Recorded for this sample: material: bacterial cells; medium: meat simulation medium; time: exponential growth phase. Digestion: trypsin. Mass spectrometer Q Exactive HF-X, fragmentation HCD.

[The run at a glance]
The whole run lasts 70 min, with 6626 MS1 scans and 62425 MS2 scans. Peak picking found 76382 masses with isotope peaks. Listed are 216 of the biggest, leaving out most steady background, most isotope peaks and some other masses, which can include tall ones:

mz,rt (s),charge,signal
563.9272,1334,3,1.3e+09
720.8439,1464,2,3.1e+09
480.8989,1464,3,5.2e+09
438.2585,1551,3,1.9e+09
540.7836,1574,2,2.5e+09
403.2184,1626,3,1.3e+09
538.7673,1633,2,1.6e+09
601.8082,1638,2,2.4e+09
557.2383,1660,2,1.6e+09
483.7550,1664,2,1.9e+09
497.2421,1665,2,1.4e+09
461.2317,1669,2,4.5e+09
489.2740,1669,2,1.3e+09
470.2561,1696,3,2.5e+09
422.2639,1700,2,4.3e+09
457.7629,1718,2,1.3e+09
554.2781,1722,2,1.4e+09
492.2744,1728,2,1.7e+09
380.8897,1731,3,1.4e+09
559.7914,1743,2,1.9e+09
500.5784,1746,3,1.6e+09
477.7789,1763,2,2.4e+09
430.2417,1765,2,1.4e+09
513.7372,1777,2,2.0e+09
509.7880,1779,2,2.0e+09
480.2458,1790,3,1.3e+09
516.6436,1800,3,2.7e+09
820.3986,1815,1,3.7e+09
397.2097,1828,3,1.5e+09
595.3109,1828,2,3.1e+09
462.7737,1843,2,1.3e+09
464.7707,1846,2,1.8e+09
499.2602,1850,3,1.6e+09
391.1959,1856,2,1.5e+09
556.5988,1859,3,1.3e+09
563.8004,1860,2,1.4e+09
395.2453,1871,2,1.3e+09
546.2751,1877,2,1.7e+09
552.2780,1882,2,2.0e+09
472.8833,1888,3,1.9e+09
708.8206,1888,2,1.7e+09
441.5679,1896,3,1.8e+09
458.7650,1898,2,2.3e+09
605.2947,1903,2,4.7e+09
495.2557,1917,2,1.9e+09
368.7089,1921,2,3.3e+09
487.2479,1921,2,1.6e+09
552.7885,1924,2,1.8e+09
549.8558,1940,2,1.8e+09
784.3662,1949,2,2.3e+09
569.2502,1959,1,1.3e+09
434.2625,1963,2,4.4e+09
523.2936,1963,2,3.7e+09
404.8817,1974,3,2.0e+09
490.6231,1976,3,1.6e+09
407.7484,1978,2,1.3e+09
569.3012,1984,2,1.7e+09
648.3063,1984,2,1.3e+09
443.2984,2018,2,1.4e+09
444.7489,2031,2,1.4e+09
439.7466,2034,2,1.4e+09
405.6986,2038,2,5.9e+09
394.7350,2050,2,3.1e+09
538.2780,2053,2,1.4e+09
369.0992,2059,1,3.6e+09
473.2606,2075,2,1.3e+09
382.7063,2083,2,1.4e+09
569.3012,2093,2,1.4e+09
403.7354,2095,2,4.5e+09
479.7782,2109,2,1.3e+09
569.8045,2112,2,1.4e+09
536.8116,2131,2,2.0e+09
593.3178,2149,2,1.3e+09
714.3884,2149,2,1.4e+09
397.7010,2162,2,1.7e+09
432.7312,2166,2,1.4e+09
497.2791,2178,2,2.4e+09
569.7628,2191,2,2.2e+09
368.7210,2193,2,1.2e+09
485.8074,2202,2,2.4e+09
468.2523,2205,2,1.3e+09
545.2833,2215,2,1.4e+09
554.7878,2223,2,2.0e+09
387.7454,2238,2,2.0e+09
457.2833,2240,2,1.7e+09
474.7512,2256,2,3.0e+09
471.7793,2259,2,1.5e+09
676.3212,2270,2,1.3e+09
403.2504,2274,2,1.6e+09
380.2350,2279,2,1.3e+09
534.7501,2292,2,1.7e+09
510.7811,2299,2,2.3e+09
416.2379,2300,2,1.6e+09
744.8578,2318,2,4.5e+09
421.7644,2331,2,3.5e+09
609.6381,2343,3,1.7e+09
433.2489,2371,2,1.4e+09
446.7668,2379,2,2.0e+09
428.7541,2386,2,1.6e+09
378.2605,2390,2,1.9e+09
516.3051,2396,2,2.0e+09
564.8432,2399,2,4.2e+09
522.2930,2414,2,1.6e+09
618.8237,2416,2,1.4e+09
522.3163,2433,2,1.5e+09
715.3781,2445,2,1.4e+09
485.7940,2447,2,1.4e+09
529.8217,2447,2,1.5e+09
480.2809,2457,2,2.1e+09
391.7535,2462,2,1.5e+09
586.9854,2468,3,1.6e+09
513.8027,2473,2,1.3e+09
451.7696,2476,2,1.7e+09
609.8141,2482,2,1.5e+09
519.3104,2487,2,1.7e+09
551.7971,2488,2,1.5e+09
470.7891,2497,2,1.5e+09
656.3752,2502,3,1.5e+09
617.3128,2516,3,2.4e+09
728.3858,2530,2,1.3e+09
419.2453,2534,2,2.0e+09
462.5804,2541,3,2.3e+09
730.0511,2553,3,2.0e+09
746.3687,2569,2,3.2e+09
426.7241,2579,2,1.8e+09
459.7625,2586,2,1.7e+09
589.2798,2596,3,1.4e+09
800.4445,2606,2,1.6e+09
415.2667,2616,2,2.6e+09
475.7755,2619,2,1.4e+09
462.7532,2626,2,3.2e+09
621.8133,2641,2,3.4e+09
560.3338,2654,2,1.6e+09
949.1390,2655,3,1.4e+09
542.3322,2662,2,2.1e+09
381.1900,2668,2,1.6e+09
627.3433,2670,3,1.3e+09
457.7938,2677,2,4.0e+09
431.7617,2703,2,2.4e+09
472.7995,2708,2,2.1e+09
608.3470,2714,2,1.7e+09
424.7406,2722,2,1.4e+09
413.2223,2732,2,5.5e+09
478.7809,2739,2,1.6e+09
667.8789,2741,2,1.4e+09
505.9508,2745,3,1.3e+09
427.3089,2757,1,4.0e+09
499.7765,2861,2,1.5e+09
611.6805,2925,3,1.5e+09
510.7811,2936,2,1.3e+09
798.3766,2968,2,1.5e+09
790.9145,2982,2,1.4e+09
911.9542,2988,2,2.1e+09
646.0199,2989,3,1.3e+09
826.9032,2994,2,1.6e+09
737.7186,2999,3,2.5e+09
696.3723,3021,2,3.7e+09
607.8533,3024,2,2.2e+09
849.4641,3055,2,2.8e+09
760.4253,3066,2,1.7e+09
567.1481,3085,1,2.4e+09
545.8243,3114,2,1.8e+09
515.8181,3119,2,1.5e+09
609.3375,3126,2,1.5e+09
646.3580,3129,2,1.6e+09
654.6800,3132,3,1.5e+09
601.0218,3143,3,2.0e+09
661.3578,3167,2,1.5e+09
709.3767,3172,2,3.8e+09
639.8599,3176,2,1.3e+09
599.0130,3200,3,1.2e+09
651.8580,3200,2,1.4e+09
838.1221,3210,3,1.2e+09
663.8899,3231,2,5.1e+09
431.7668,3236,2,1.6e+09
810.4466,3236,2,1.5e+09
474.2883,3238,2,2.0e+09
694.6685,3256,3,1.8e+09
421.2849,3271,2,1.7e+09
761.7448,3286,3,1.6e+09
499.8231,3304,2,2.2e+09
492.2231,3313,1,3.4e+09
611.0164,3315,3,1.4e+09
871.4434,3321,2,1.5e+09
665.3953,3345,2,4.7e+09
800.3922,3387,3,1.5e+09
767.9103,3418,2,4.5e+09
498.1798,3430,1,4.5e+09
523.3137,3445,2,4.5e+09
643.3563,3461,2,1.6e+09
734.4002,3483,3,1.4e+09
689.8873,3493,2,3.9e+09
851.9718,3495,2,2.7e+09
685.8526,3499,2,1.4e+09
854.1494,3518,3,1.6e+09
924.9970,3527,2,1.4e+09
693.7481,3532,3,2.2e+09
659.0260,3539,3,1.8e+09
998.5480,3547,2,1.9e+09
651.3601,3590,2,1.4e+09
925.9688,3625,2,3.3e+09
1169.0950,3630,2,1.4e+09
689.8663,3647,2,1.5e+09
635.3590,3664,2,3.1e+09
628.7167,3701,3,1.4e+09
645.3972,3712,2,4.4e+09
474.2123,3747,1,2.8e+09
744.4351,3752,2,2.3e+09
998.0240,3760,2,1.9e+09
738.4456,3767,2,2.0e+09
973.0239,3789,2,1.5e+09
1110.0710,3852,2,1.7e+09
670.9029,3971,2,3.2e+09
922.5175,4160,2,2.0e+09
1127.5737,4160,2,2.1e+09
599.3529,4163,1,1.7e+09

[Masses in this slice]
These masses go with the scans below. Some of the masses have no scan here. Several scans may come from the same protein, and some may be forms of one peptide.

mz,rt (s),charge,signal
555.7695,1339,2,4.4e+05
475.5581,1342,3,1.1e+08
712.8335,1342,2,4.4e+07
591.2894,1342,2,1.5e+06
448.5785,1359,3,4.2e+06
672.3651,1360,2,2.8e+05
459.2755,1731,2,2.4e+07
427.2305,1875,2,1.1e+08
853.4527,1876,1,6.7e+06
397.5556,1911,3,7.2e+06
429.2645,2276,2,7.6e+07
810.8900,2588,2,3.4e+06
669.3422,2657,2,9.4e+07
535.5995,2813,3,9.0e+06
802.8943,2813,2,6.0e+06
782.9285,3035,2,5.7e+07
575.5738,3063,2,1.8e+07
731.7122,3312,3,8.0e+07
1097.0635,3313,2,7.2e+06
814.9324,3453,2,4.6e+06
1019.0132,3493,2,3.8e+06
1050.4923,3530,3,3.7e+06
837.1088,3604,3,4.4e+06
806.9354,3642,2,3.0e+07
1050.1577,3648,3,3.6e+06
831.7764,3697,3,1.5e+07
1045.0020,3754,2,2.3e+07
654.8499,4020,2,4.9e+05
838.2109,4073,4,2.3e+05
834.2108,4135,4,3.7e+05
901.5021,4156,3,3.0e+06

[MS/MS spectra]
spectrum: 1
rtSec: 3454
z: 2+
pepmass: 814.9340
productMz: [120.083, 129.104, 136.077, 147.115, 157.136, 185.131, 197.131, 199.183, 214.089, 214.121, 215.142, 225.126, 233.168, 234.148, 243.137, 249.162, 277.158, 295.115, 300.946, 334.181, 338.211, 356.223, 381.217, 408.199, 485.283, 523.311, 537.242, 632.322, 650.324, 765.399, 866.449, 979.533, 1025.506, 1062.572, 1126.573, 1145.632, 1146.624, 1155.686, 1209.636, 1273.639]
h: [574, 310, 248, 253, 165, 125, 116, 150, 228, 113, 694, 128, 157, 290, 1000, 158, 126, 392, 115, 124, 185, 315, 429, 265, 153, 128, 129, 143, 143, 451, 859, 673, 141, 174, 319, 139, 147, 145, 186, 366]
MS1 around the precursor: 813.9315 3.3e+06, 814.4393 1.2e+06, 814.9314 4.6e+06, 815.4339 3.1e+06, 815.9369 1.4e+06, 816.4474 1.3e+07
Peak identities:
147.115 y1 +K
234.148 y2 +S
381.217 y3 +F
765.399 y7
866.449 y8 +T
979.533 y9 +I
1126.573 y10 +M[Oxidation]
1273.639 y11 +F
243.137 b2 +EI
356.223 b3 +I
129.104 y1-H2O
1062.572 y10-CH4SO
1209.636 y11-CH4SO
225.126 b2-H2O
338.211 b3-H2O
485.283 b4-H2O
632.322 b5-H2O
215.142 a2
214.121 internal NV
295.115 internal FM[Oxidation]
334.181 internal VFS
408.199 internal IFM[Oxidation]
120.083 imm. F
Candidate sequences: {"EIIFM[Oxidation]ITGNNVFSK": "99%"}
Protein: Peptide chain release factor 1 (prfA, A0AAW9K1R5)

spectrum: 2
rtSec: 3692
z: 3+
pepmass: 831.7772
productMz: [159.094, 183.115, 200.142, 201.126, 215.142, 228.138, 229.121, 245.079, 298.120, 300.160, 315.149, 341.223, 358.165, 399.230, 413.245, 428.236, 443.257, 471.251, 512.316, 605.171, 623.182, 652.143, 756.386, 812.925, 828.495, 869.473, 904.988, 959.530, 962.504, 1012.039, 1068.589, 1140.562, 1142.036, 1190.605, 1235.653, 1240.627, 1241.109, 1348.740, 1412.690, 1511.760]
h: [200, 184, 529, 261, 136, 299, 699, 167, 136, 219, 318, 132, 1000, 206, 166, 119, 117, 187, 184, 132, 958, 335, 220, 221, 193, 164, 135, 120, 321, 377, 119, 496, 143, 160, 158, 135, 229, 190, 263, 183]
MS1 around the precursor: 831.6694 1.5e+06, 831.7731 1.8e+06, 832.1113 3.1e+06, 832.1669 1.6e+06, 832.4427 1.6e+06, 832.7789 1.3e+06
Peak identities:
1412.690 y11
1511.760 y12 +V
812.925 y13(2+) +I
904.988 y15(2+) +AL
962.504 y16(2+) +D
1012.039 y17(2+) +V
1068.589 y18(2+) +I
229.121 b2 +LD
358.165 b3 +E
471.251 b4 +I
756.386 b7 +VDA
869.473 b8 +L
201.126 a2
443.257 a4
300.160 internal DAL
399.230 internal IVDA
413.245 internal DALI
Candidate sequences: {"LDEIVDALIVYDQTEKLEQMK": "99%"}
Protein: Peptide chain release factor 1 (prfA, A0AAW9K1R5)
Likely co-fragmented peptide: WQLFEMPAETVIAK/2 at m/z 831.94, with b2 315.149, b3 428.236, y8 828.495, y9 959.530, y11 1235.653, y12 1348.740

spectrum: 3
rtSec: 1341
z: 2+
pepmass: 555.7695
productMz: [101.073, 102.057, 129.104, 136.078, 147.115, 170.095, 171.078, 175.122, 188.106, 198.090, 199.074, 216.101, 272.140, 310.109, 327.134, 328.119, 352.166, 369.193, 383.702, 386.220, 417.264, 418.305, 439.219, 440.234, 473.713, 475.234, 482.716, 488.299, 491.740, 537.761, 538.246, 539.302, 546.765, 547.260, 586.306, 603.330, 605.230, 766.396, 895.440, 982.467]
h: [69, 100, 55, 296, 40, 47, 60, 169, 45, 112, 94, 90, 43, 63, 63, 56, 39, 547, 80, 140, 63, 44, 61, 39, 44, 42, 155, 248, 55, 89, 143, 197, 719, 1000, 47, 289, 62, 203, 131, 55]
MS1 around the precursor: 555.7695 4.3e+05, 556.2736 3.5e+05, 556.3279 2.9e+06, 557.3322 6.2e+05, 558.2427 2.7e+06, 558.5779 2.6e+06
Peak identities:
147.115 y1 +K
417.264 y3 +NR
488.299 y4 +A
603.330 y5 +D
766.396 y6 +Y
383.702 y6(2+)
895.440 y7 +E
982.467 y8 +S
491.740 y8(2+)
216.101 b2 +QS
482.716 b8(2+)
129.104 y1-H2O
586.306 y5-NH3
439.219 y7-H2O(2+)
198.090 b2-H2O
199.074 b2-NH3
327.134 b3-H2O
328.119 b3-NH3
605.230 b5-H2O
473.713 b8-H2O(2+)
101.073 a1
188.106 a2
546.765 precursor-H2O(2+)
547.260 precursor-NH3(2+)
102.057 imm. E
136.078 imm. Y
Candidate sequences: {"QSEYDANRK": "99%"}
Protein: Peptide chain release factor 1 (prfA, A0AAW9K1R5)

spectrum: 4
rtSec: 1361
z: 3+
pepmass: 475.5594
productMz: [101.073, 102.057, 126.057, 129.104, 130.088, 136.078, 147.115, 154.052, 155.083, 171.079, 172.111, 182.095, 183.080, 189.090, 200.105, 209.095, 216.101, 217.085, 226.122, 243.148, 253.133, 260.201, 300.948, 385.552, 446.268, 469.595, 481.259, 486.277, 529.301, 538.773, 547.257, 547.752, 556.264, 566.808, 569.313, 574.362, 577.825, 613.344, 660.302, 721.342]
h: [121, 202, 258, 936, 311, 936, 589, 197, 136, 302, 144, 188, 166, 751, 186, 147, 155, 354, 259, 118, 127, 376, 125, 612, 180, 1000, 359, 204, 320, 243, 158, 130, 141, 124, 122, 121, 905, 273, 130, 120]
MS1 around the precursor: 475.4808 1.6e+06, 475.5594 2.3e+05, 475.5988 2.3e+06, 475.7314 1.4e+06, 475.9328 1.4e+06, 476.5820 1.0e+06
Peak identities:
147.115 y1 +K
130.088 y1-NH3
547.257 y9-NH3(2+)
216.101 a2
102.057 imm. E
136.078 imm. Y
Candidate sequences: {"NEAQSEYDANRK": "60%", "none of these": "40%"}
Protein: Peptide chain release factor 1 (prfA, A0AAW9K1R5), if the peptide is right

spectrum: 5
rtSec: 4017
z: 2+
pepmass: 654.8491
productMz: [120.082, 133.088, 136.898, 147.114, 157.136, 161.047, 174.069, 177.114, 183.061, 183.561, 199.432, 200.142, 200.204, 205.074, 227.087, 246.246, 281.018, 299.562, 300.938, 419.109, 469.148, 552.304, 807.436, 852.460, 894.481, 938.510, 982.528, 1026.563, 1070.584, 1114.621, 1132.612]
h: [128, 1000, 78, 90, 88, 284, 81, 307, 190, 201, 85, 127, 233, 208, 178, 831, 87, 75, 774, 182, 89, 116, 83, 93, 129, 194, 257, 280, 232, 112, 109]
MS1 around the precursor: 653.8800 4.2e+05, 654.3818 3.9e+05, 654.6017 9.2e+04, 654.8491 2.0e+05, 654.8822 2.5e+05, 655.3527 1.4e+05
Peak identities: none made
Candidate sequences: not identified

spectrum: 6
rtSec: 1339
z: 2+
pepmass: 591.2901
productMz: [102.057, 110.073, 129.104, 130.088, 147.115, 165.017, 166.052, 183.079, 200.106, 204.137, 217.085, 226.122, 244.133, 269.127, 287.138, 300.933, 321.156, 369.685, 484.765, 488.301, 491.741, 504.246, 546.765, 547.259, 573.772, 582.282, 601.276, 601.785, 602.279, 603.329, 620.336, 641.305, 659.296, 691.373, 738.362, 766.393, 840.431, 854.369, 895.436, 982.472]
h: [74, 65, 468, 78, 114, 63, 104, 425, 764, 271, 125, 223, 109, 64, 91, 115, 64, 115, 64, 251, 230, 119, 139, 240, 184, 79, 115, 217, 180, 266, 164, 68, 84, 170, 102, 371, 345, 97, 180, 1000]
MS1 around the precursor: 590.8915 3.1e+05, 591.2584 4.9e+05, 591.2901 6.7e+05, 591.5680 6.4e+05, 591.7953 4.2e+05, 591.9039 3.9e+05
Relative to scan 3, this peptide measures about 71.04 Da heavier. Recurring here: that scan's y1, y4, y5, y6, y7, y8 and y8(2+). Moved by the same mass: scan 3's b2 to 287.138 (b3 here).
Peak identities:
147.115 y1 +K
488.301 y4 +ANR
603.329 y5 +D
766.393 y6 +Y
895.436 y7 +E
982.472 y8 +S
491.741 y8(2+)
200.106 b2 +AQ
287.138 b3 +S
129.104 y1-H2O
130.088 y1-NH3
546.765 y9-H2O(2+)
547.259 y9-NH3(2+)
183.079 b2-NH3
269.127 b3-H2O
582.282 precursor-H2O(2+)
217.085 internal SE
102.057 imm. E
Candidate sequences: {"AQSEYDANRK": "99%"}
Protein: Peptide chain release factor 1 (prfA, A0AAW9K1R5)

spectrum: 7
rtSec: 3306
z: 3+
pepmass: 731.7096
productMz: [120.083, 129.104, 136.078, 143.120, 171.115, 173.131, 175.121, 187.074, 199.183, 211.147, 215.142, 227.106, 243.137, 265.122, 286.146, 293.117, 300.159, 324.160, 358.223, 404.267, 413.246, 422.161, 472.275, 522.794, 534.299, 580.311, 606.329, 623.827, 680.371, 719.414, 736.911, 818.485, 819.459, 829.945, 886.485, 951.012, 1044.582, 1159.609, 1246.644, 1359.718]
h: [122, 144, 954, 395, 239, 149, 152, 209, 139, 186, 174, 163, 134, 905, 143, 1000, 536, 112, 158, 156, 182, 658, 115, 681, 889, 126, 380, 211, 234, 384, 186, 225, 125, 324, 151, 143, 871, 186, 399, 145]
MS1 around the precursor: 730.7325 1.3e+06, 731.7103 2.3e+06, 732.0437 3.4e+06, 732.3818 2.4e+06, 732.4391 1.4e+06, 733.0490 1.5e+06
Peak identities:
175.121 y1 +R
404.267 y3 +TK
606.329 y5 +SD
719.414 y6 +I
818.485 y7 +V
1044.582 y9 +PE
522.794 y9(2+)
1159.609 y10 +D
580.311 y10(2+)
1246.644 y11 +S
623.827 y11(2+)
1359.718 y12 +L
680.371 y12(2+)
736.911 y13(2+) +L
829.945 y15(2+) +GE
886.485 y16(2+) +L
951.012 y17(2+) +E
293.117 b2 +YE
422.161 b3 +E
265.122 a2
143.120 internal LG-CO
171.115 internal LG
187.074 internal GE
215.142 internal EL-CO
227.106 internal PE
243.137 internal EL
300.159 internal ELG
413.246 internal LGEL
136.078 imm. Y
Candidate sequences: {"YEELGELLSDPEVISDTKR": "99%"}
Protein: Peptide chain release factor 1 (prfA, A0AAW9K1R5)

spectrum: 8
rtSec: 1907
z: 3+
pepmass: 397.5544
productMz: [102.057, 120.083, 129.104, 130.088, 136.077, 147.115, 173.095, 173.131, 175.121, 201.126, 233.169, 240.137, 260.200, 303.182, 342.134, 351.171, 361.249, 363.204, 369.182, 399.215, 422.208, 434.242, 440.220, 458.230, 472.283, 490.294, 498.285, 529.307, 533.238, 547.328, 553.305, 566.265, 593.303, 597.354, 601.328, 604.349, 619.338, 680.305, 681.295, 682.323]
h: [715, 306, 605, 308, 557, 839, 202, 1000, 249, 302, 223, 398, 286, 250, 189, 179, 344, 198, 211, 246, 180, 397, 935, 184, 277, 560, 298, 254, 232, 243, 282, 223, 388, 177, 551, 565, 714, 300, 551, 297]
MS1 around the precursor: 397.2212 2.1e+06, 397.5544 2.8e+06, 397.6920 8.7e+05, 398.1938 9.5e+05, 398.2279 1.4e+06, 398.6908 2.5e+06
Peak identities:
147.115 y1 +K
260.200 y2 +I
361.249 y3 +T
490.294 y4 +E
619.338 y5 +E
458.230 b4
129.104 y1-H2O
130.088 y1-NH3
472.283 y4-H2O
601.328 y5-H2O
240.137 b2-H2O
369.182 b3-H2O
440.220 b4-H2O
553.305 b5-H2O
102.057 a1
Candidate sequences: {"EKEALEETIK with an M+1 precursor": "99%"}
Protein: Peptide chain release factor 1 (prfA, A0AAW9K1R5)

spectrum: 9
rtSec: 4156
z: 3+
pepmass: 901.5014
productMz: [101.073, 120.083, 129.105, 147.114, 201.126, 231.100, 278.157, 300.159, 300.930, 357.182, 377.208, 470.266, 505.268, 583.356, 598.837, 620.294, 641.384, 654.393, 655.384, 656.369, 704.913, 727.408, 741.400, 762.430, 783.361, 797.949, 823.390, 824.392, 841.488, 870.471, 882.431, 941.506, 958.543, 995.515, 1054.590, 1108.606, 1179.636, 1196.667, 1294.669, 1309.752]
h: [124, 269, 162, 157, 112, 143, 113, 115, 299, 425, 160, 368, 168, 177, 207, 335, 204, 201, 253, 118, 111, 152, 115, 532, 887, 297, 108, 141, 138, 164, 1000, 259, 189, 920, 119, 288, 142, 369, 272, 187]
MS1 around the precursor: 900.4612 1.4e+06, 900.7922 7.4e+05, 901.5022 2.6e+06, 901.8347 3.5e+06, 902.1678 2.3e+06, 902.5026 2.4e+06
Peak identities:
147.114 y1 +K
377.208 y3 +TE
505.268 y4 +Q
620.294 y5 +D
783.361 y6 +Y
882.431 y7 +V
995.515 y8 +I
1108.606 y9 +L
1179.636 y10 +A
1294.669 y11 +D
357.182 b3 +LDQ
470.266 b4 +I
583.356 b5 +L
654.393 b6 +A
1196.667 b11
598.837 b11(2+)
1309.752 b12 +I
655.384 b12(2+)
704.913 b13(2+) +V
762.430 b14(2+) +D
797.949 b15(2+) +A
129.105 y1-H2O
201.126 a2
231.100 internal TE
300.159 internal DAL
101.073 imm. Q
Candidate sequences: {"LDQILAGKLDEIVDALIVYDQTEK": "99%"}
Protein: Peptide chain release factor 1 (prfA, A0AAW9K1R5)

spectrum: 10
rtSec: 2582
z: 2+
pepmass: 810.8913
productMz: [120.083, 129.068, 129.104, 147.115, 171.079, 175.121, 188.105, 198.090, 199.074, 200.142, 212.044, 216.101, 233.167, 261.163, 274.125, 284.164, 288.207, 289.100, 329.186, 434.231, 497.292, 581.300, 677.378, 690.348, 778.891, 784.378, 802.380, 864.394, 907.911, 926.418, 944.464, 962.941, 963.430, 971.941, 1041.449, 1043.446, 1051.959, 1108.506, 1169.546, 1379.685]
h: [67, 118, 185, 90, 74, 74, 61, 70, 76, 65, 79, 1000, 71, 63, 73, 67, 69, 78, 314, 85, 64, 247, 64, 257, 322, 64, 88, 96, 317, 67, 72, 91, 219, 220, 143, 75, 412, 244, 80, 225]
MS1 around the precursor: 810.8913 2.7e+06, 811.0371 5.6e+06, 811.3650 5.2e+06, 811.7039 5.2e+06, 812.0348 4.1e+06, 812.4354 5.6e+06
Peak identities:
175.121 y1 +R
288.207 y2 +I
677.378 y5 +IM[Oxidation]E
802.380 precursor-NH3(2+)
Candidate sequences: {"DENDDKNIIM[Oxidation]EIR": "90%"}
Protein: Peptide chain release factor 1 (prfA, A0AAW9K1R5)

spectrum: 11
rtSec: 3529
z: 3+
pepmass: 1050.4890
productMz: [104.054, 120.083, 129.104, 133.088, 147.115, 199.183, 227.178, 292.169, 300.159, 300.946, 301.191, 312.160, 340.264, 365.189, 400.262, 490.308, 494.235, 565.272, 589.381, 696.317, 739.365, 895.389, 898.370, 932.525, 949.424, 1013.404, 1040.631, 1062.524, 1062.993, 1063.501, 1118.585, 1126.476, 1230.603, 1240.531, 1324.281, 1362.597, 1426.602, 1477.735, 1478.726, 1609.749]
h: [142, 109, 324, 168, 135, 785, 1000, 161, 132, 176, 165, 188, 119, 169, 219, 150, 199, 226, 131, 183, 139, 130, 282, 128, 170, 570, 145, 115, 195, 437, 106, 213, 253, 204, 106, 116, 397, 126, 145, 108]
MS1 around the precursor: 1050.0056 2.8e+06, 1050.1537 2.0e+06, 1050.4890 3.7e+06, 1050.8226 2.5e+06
Peak identities:
147.115 y1 +K
365.189 y3 +M[Oxidation]A
494.235 y4 +E
565.272 y5 +A
696.317 y6 +M
898.370 y8 +SD
1013.404 y9 +D
1240.531 y11 +NL
1426.602 y13 +GE
292.169 b2 +YK
490.308 b4 +VV
589.381 b5 +V
932.525 b8 +DDI
1118.585 b10 +AD
1477.735 b13 +TEE
739.365 b13(2+)
129.104 y1-H2O
301.191 y3-CH4SO
1362.597 y13-CH4SO
300.159 internal DIA
104.054 imm. M
1478.726 b13 isotope
Candidate sequences: {"YKVVVDDIADTEEMLGENLDSDMAEM[Oxidation]AK with an M+2 precursor": "99%"}
Protein: Peptide chain release factor 1 (prfA, A0AAW9K1R5)

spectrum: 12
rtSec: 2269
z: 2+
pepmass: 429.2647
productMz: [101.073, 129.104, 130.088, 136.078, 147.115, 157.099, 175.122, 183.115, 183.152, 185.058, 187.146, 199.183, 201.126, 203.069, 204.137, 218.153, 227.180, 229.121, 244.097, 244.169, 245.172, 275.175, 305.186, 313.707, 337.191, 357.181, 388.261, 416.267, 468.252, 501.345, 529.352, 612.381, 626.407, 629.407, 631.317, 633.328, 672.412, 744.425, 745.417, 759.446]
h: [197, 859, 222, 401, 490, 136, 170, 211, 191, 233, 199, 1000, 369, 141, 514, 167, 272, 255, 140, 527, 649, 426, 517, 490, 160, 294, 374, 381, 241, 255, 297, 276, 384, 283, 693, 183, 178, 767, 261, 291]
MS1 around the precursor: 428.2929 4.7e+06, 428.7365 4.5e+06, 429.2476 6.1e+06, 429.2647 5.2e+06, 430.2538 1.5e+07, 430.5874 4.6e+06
Peak identities:
147.115 y1 +K
204.137 y2 +G
275.175 y3 +A
388.261 y4 +L
501.345 y5 +I
629.407 y6 +Q
229.121 b2 +LD
357.181 b3 +Q
129.104 y1-H2O
130.088 y1-NH3
612.381 y6-NH3
201.126 a2
101.073 imm. Q
Candidate sequences: {"LDQILAGK": "99%"}
Protein: Peptide chain release factor 1 (prfA, A0AAW9K1R5)

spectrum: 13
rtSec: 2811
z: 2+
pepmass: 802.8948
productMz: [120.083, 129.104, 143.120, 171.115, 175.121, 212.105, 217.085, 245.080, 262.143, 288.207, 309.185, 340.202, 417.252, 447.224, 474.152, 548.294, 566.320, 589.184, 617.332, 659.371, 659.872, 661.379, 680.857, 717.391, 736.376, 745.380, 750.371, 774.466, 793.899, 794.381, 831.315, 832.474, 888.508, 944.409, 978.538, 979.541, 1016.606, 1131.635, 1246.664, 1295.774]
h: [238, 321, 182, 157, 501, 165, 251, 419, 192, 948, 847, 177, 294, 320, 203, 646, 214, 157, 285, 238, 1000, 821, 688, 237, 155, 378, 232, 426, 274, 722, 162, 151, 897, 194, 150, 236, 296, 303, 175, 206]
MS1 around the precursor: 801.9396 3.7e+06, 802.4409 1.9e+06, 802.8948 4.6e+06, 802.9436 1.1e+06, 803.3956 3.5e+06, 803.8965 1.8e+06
Against scan 10, this peptide measures about 15.99 Da lighter. Recurring here: scan 10's y1 and y2. Moved by the same mass: scan 10's y5 to 661.379.
Peak identities:
175.121 y1 +R
288.207 y2 +I
417.252 y3 +E
548.294 y4 +M
661.379 y5 +I
774.466 y6 +I
888.508 y7 +N
1016.606 y8 +K
1131.635 y9 +D
566.320 y9(2+)
1246.664 y10 +D
680.857 y11(2+) +N
745.380 y12(2+) +E
245.080 b2 +DE
474.152 b4 +ND
589.184 b5 +D
831.315 b7 +KN
944.409 b8 +I
736.376 y12-H2O(2+)
217.085 a2
794.381 precursor-NH3(2+)
Candidate sequences: {"DENDDKNIIMEIR": "99%"}
Protein: Peptide chain release factor 1 (prfA, A0AAW9K1R5)

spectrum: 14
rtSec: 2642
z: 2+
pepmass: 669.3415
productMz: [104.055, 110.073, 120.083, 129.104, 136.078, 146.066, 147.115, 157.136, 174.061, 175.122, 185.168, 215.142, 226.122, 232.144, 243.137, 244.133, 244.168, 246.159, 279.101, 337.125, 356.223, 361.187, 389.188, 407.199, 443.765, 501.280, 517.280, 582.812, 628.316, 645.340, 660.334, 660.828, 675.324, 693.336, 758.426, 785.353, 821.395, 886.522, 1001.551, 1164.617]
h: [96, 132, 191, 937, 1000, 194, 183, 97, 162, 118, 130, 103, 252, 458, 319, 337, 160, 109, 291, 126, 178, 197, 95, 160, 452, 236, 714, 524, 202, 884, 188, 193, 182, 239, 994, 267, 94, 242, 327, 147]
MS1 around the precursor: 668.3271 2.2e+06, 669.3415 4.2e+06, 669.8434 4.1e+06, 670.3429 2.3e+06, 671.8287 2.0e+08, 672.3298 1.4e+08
Peak identities:
175.122 y1 +R
232.144 y2 +G
361.187 y3 +E
517.280 y5 +GV
645.340 y6 +Q
758.426 y7 +L
886.522 y8 +K
443.765 y8(2+)
1001.551 y9 +D
501.280 y9(2+)
1164.617 y10 +Y
582.812 y10(2+)
174.061 b1 +[Acetyl]-M
337.125 b2 +Y
693.336 b5 +DKL
821.395 b6 +Q
628.316 y6-NH3
675.324 b5-H2O
146.066 a1
660.334 precursor-H2O(2+)
660.828 precursor-NH3(2+)
244.133 internal DK
279.101 internal YD
407.199 internal YDK
104.055 imm. M
136.078 imm. Y
Candidate sequences: {"[Acetyl]-MYDKLQGVEGR": "99%"}
Protein: Peptide chain release factor 1 (prfA, A0AAW9K1R5)

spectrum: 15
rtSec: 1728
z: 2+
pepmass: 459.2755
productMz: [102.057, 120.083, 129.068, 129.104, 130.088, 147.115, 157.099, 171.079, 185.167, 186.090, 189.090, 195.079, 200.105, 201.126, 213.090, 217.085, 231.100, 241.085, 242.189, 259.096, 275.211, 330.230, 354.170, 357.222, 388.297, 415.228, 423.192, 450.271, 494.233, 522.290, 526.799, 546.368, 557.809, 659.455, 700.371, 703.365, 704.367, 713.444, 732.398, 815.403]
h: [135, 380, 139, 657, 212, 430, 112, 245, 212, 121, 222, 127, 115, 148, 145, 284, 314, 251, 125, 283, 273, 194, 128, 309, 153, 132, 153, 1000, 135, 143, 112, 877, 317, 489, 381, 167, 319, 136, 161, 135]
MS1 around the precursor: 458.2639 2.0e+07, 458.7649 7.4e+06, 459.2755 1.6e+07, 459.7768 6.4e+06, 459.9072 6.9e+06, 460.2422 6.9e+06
Peak identities:
147.115 y1 +K
275.211 y2 +K
388.297 y3 +L
546.368 y5 +SA
659.455 y6 +L
330.230 y6(2+)
259.096 b2 +EE
129.104 y1-H2O
130.088 y1-NH3
241.085 b2-H2O
354.170 b3-H2O
102.057 a1
231.100 a2
450.271 precursor-H2O(2+)
201.126 internal LS
242.189 internal LK
Candidate sequences: {"EELSALKK": "99%"}
Protein: Peptide chain release factor 1 (prfA, A0AAW9K1R5)

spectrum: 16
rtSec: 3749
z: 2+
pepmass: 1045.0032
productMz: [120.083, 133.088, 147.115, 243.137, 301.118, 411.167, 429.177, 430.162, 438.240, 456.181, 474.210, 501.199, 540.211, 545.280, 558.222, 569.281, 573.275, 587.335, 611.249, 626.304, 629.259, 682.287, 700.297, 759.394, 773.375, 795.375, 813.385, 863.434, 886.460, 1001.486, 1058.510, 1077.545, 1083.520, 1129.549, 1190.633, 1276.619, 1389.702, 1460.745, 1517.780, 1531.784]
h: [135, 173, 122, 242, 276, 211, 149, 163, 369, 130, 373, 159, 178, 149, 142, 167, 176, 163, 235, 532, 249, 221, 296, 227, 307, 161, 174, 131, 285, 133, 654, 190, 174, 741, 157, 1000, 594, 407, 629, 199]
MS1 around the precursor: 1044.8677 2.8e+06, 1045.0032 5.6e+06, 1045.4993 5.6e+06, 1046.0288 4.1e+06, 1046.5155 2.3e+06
Peak identities:
147.115 y1 +K
438.240 y3 +YQ
569.281 y4 +M
626.304 y5 +G
773.375 y6 +F
886.460 y7 +L
1001.486 y8 +D
1058.510 y9 +G
1129.549 y10 +A
1276.619 y11 +F
1389.702 y12 +L
1460.745 y13 +A
1531.784 y14 +A
429.177 b6
558.222 b7 +E
629.259 b8 +A
700.297 b9 +A
813.385 b10 +L
411.167 b6-H2O
540.211 b7-H2O
611.249 b8-H2O
682.287 b9-H2O
795.375 b10-H2O
301.118 internal AGGD
120.083 imm. F
Candidate sequences: {"GAAGGDEAALFAGDLFGMYQK": "99%"}
Protein: Peptide chain release factor 1 (prfA, A0AAW9K1R5)
Likely co-fragmented peptide: VGDGPFPTELFDEVGNQIR/2 at m/z 1045.53, with b6 573.275, y5 587.335, y9 1077.545, y10 1190.633, y13 1517.780

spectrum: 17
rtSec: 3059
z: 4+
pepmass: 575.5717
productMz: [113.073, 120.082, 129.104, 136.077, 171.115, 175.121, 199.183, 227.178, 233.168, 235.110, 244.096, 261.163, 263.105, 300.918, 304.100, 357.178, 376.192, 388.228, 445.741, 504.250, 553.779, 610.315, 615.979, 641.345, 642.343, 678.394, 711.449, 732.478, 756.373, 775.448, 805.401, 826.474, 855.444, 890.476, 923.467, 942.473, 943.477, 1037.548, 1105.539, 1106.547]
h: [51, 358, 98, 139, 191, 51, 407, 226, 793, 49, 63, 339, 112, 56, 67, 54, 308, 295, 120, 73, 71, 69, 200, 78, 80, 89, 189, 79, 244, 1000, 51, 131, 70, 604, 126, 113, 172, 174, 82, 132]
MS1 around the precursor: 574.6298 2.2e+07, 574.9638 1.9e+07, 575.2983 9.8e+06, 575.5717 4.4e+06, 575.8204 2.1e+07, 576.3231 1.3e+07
Peak identities: none made
Candidate sequences: no confident match

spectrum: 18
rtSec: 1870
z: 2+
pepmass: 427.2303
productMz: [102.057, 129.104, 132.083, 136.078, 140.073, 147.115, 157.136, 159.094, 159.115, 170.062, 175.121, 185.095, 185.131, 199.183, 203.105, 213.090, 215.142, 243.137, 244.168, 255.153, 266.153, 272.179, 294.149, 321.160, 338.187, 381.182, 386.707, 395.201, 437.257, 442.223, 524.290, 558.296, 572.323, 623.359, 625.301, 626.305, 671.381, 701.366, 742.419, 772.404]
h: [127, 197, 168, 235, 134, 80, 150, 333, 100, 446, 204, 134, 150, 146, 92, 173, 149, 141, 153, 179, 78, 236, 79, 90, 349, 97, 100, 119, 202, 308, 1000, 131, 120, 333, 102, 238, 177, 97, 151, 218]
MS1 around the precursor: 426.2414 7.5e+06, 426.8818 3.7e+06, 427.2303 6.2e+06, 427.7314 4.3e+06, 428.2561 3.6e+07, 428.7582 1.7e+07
Peak identities:
175.121 y1 +R
338.187 y2 +Y
437.257 y3 +V
524.290 y4 +S
623.359 y5 +V
321.160 y2-NH3
213.090 b2-H2O
102.057 a1
203.105 a2
136.078 imm. Y
Candidate sequences: {"ETVSVYR": "99%"}
Protein: Peptide chain release factor 1 (prfA, A0AAW9K1R5)

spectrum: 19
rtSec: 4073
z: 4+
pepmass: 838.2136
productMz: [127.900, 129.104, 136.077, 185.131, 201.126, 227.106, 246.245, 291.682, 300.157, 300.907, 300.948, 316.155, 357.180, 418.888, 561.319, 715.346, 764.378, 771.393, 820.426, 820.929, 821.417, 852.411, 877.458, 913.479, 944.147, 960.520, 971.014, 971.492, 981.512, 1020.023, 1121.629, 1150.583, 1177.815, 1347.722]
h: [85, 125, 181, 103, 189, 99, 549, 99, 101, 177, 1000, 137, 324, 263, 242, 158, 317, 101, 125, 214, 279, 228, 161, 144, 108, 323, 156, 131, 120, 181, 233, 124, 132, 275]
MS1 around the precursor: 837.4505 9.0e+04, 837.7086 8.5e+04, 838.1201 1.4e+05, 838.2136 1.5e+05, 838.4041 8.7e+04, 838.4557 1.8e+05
Peak identities:
1150.583 y9
764.378 y12(2+) +VYD
820.929 y13(2+) +I
877.458 y14(2+) +L
1020.023 y17(2+) +VDA
1347.722 y23(2+)
357.180 b3 +LDQ
129.104 y1-H2O
201.126 a2
300.157 internal DAL
136.077 imm. Y
Candidate sequences: {"LDQILAGKLDEIVDALIVYDQTEKLEQM[Oxidation]K with an M+2 precursor": "90%"}
Protein: Peptide chain release factor 1 (prfA, A0AAW9K1R5)

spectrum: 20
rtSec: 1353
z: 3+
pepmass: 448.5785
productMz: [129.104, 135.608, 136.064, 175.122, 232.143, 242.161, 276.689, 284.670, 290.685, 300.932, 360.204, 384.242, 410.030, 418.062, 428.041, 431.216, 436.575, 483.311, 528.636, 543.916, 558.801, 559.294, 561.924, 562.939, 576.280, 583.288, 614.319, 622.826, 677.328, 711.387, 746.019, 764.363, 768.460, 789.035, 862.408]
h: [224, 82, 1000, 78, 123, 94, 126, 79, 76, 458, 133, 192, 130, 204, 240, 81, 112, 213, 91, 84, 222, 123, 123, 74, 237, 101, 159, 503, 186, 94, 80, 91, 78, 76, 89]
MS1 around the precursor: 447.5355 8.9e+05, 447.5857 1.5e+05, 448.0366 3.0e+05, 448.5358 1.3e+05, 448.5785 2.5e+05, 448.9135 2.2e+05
Peak identities:
175.122 y1 +R
232.143 y2 +G
360.204 y3 +Q
576.280 y5 +ES
677.328 y6 +T
764.363 y7 +S
431.216 y8(2+) +P
558.801 y10(2+) +RV
622.826 y11(2+) +Q
384.242 b3 +VQR
483.311 b4 +V
242.161 b4(2+)
290.685 b5(2+) +P
614.319 y11-NH3(2+)
Candidate sequences: {"VQRVPSTESQGR": "99%"}
Protein: Peptide chain release factor 1 (prfA, A0AAW9K1R5)

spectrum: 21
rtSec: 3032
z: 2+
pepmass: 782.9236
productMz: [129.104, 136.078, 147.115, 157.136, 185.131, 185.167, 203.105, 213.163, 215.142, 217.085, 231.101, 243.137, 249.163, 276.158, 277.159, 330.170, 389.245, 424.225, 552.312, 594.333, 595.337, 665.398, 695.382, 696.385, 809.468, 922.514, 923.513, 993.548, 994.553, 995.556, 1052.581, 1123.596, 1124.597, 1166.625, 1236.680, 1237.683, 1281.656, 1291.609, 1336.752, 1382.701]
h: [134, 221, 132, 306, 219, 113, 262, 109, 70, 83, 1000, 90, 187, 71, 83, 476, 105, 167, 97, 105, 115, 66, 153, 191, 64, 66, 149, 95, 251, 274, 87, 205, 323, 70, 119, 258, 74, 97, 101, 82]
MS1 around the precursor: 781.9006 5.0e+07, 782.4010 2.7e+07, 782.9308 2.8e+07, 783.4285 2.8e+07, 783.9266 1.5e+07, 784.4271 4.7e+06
Peak identities:
147.115 y1 +K
424.225 y4 +GGY
594.333 y6 +GI
695.382 y7 +T
922.514 y9 +NI
993.548 y10 +A
231.101 b2 +TE
330.170 b3 +V
129.104 y1-H2O
1124.597 b11-NH3
203.105 a2
185.167 internal VL-CO
213.163 internal VL
215.142 internal IT
243.137 internal LE
136.078 imm. Y
Candidate sequences: {"TEVLEANITGIGGYK": "99%"}
Protein: Peptide chain release factor 1 (prfA, A0AAW9K1R5)

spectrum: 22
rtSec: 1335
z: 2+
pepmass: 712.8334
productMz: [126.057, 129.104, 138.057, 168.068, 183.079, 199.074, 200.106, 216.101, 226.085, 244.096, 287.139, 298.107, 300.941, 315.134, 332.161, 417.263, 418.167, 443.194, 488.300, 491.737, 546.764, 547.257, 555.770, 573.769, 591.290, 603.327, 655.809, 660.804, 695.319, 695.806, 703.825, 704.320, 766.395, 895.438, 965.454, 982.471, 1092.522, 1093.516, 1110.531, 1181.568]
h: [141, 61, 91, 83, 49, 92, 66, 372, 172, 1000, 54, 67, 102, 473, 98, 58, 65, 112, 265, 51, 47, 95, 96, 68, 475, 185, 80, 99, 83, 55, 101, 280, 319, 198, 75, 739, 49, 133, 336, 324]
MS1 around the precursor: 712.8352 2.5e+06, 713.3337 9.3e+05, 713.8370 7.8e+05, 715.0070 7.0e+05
Relative to scan 6, this peptide measures about 243.09 Da heavier. The two peak together, so the shorter may have broken off the longer in the ion source. Shared peaks include that scan's y4, y5, y6, y7, y8 and y8(2+). Shifted by that mass: that scan's b2 to 443.194 (b4 here).
Peak identities:
417.263 y3 +NRK
488.300 y4 +A
603.327 y5 +D
766.395 y6 +Y
895.438 y7 +E
982.471 y8 +S
491.737 y8(2+)
1110.531 y9 +Q
555.770 y9(2+)
1181.568 y10 +A
591.290 y10(2+)
655.809 y11(2+) +E
244.096 b2 +NE
315.134 b3 +A
443.194 b4 +Q
129.104 y1-H2O
1092.522 y9-H2O
546.764 y9-H2O(2+)
547.257 y9-NH3(2+)
226.085 b2-H2O
298.107 b3-NH3
216.101 a2
287.139 a3
703.825 precursor-H2O(2+)
704.320 precursor-NH3(2+)
200.106 internal AQ
Candidate sequences: {"NEAQSEYDANRK": "99%"}
Protein: Peptide chain release factor 1 (prfA, A0AAW9K1R5)

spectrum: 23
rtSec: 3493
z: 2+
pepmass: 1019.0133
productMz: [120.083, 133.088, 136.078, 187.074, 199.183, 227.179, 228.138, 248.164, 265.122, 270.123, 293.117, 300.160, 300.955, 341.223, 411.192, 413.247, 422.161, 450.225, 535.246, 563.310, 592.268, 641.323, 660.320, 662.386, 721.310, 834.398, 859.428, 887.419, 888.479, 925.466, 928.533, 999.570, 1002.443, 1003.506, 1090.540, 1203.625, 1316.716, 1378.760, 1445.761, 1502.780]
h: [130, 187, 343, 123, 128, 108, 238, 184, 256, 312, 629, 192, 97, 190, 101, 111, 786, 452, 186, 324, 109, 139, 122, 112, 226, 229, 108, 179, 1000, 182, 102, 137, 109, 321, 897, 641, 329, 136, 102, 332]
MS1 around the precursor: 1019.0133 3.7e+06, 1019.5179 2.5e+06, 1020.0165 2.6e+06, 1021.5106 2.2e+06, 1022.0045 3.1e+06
Compared with scan 7, the neutral mass is about 156.09 Da lighter. Recurring here: that scan's b2 and b3. Shifted by that mass: scan 7's y5 to 450.225 (y4 here), y6 to 563.310 (y5 here), y7 to 662.386 (y6 here), y9 to 888.479 (y8 here), y10 to 1003.506 (y9 here).
Peak identities:
248.164 y2 +TK
450.225 y4 +SD
563.310 y5 +I
662.386 y6 +V
888.479 y8 +PE
1003.506 y9 +D
1090.540 y10 +S
1203.625 y11 +L
1316.716 y12 +L
1445.761 y13 +E
1502.780 y14 +G
293.117 b2 +YE
422.161 b3 +E
535.246 b4 +L
592.268 b5 +G
721.310 b6 +E
834.398 b7 +L
265.122 a2
187.074 internal GE
199.183 internal LL-CO
227.179 internal LL
300.160 internal ELG
413.247 internal LGEL
641.323 internal PEVISD
136.078 imm. Y
Candidate sequences: {"YEELGELLSDPEVISDTK": "99%"}
Protein: Peptide chain release factor 1 (prfA, A0AAW9K1R5)

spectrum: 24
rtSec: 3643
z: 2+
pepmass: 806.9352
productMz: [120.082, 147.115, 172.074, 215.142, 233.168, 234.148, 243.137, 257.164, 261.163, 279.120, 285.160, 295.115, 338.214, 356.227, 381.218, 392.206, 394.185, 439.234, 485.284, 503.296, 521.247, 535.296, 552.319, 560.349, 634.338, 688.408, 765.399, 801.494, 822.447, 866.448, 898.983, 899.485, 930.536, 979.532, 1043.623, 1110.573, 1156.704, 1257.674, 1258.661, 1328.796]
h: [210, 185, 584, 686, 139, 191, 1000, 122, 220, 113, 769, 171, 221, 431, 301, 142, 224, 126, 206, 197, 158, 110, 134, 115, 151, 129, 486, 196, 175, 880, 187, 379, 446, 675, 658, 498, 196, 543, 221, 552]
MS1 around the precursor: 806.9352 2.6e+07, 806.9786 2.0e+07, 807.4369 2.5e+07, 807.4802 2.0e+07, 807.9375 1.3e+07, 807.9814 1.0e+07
Relative to scan 1, the neutral mass is about 16.00 Da lighter. The peaks in common include scan 1's b2, b3, y1, y2, y3, y7, y8 and y9. Moved by the same mass: scan 1's y10 to 1110.573.
Peak identities:
147.115 y1 +K
234.148 y2 +S
381.218 y3 +F
765.399 y7
866.448 y8 +T
979.532 y9 +I
1110.573 y10 +M
243.137 b2 +EI
356.227 b3 +I
503.296 b4 +F
634.338 b5 +M
338.214 b3-H2O
485.284 b4-H2O
215.142 a2
233.168 internal IF-CO
261.163 internal IF
279.120 internal FM
392.206 internal IFM
120.082 imm. F
Candidate sequences: {"EIIFMITGNNVFSK": "99%"}
Protein: Peptide chain release factor 1 (prfA, A0AAW9K1R5)
Likely co-fragmented peptide: NGIATLIELQNSVIK/2 at m/z 806.98, with b2 172.074, b3 285.160, y5 560.349, y6 688.408, y7 801.494, y8 930.536, y9 1043.623, y10 1156.704, y12 1328.796

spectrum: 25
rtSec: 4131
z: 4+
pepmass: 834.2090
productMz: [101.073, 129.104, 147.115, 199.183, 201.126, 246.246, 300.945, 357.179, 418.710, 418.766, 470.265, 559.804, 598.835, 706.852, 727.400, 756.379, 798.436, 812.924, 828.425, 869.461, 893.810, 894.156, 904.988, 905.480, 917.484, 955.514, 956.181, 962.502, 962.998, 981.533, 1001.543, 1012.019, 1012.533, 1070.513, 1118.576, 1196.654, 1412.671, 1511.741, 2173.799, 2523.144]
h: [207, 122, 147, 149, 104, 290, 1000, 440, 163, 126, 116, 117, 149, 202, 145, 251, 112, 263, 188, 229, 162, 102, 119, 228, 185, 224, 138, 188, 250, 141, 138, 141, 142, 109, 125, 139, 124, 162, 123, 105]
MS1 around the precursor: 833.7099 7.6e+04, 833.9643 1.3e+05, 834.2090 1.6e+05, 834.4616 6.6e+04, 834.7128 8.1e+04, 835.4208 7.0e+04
Peak identities:
147.115 y1 +K
905.480 y7
1412.671 y11
706.852 y11(2+)
1511.741 y12 +V
756.379 y12(2+)
812.924 y13(2+) +I
869.461 y14(2+) +L
904.988 y15(2+) +A
962.502 y16(2+) +D
1012.019 y17(2+) +V
357.179 b3 +LDQ
470.265 b4 +I
1196.654 b11
598.835 b11(2+)
129.104 y1-H2O
201.126 a2
101.073 imm. Q
962.998 y16(2+) isotope
Candidate sequences: {"LDQILAGKLDEIVDALIVYDQTEKLEQMK with an M+2 precursor": "90%"}
Protein: Peptide chain release factor 1 (prfA, A0AAW9K1R5)

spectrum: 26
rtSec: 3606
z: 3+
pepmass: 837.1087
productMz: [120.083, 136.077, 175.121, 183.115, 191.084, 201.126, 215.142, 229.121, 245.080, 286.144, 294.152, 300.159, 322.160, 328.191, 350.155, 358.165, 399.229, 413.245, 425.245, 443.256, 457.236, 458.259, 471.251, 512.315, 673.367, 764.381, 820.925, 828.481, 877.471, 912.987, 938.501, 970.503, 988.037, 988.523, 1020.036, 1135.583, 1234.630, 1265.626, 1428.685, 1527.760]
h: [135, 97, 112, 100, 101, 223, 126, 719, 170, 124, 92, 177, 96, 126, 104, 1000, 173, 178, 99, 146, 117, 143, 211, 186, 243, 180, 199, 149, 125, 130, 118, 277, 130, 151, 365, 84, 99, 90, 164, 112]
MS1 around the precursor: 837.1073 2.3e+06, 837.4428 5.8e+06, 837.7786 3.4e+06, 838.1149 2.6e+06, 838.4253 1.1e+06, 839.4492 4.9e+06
Compared with scan 2, the neutral mass is about 15.99 Da heavier. Shared peaks include that scan's b2, b3 and b4. Moved by the same mass, divided by the ion's charge: scan 2's y11 to 1428.685, y12 to 1527.760, y13(2+) to 820.925, y15(2+) to 912.987, y16(2+) to 970.503.
Peak identities:
294.152 y2 +M[Oxidation]K
1265.626 y10
1428.685 y11 +Y
1527.760 y12 +V
764.381 y12(2+)
820.925 y13(2+) +I
877.471 y14(2+) +L
912.987 y15(2+) +A
970.503 y16(2+) +D
1020.036 y17(2+) +V
229.121 b2 +LD
358.165 b3 +E
471.251 b4 +I
938.501 y16-CH4SO(2+)
988.037 y17-CH4SO(2+)
201.126 a2
443.256 a4
245.080 internal DE
286.144 internal VDA
300.159 internal DAL
328.191 internal IVD
399.229 internal IVDA
413.245 internal DALI
457.236 internal DEIV
136.077 imm. Y
Candidate sequences: {"LDEIVDALIVYDQTEKLEQM[Oxidation]K": "99%"}
Protein: Peptide chain release factor 1 (prfA, A0AAW9K1R5)

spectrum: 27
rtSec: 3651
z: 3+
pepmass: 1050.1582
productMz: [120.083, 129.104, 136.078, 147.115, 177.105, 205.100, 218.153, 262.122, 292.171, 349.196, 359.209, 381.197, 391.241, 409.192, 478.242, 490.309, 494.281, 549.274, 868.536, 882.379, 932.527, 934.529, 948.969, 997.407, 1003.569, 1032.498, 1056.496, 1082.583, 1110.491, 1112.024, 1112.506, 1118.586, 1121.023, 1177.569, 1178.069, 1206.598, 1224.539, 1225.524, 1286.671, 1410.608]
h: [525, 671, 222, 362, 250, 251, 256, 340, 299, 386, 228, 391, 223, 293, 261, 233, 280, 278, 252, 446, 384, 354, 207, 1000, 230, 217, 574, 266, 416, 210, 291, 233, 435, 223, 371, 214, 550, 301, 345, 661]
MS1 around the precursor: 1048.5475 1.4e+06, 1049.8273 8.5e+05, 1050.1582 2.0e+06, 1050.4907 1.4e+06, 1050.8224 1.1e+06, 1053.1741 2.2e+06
Peak identities:
147.115 y1 +K
218.153 y2 +A
349.196 y3 +M
478.242 y4 +E
549.274 y5 +A
882.379 y8 +SDM
997.407 y9 +D
1110.491 y10 +L
1224.539 y11 +N
1410.608 y13 +GE
292.171 b2 +YK
391.241 b3 +V
490.309 b4 +V
932.527 b8
1003.569 b9 +A
1118.586 b10 +D
129.104 y1-H2O
136.078 imm. Y
Candidate sequences: {"YKVVVDDIADTEEM[Oxidation]LGENLDSDMAEMAK with an M+1 precursor": "99%"}
Protein: Peptide chain release factor 1 (prfA, A0AAW9K1R5)

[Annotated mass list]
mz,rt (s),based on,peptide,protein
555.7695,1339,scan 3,QSEYDANRK,prfA
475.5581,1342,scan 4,NEAQSEYDANRK (uncertain),"prfA, if the peptide is right"
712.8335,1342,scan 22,NEAQSEYDANRK,prfA
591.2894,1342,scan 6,AQSEYDANRK,prfA
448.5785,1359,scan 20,VQRVPSTESQGR,prfA
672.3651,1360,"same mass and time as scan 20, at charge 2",VQRVPSTESQGR,prfA
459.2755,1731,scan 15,EELSALKK,prfA
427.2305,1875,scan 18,ETVSVYR,prfA
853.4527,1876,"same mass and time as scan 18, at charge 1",ETVSVYR,prfA
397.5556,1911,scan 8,EKEALEETIK with an M+1 precursor,prfA
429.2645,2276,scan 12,LDQILAGK,prfA
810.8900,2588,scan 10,DENDDKNIIM[Oxidation]EIR,prfA
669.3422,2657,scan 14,[Acetyl]-MYDKLQGVEGR,prfA
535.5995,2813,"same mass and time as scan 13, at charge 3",DENDDKNIIMEIR,prfA
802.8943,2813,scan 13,DENDDKNIIMEIR,prfA
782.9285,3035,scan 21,TEVLEANITGIGGYK,prfA
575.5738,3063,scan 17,not assigned,-
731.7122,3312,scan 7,YEELGELLSDPEVISDTKR,prfA
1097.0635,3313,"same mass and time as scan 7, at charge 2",YEELGELLSDPEVISDTKR,prfA
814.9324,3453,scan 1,EIIFM[Oxidation]ITGNNVFSK,prfA
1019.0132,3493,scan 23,YEELGELLSDPEVISDTK,prfA
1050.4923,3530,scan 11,YKVVVDDIADTEEMLGENLDSDMAEM[Oxidation]AK with an M+2 precursor,prfA
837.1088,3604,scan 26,LDEIVDALIVYDQTEKLEQM[Oxidation]K,prfA
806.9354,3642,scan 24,EIIFMITGNNVFSK,prfA
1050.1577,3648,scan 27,YKVVVDDIADTEEM[Oxidation]LGENLDSDMAEMAK with an M+1 precursor,prfA
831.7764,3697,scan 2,LDEIVDALIVYDQTEKLEQMK,prfA
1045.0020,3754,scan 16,GAAGGDEAALFAGDLFGMYQK,prfA
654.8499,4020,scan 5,not assigned,-
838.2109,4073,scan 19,LDQILAGKLDEIVDALIVYDQTEKLEQM[Oxidation]K with an M+2 precursor,prfA
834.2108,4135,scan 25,LDQILAGKLDEIVDALIVYDQTEKLEQMK with an M+2 precursor,prfA
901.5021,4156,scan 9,LDQILAGKLDEIVDALIVYDQTEK,prfA

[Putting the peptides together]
- Scans 1, 2, 3, 6, 7, 8, 9, 10, 11, 12, 13, 14, 15, 16, 18, 19, 20, 21, 22, 23, 24, 25, 26 and 27: 19 peptides of Peptide chain release factor 1 (prfA, A0AAW9K1R5). These scans cover residues 1-30, 43-49, 51-96, 103-136, 145-173, 183-194, 282-293 and 327-355 of its 358 residues. Scan 4 may belong here too.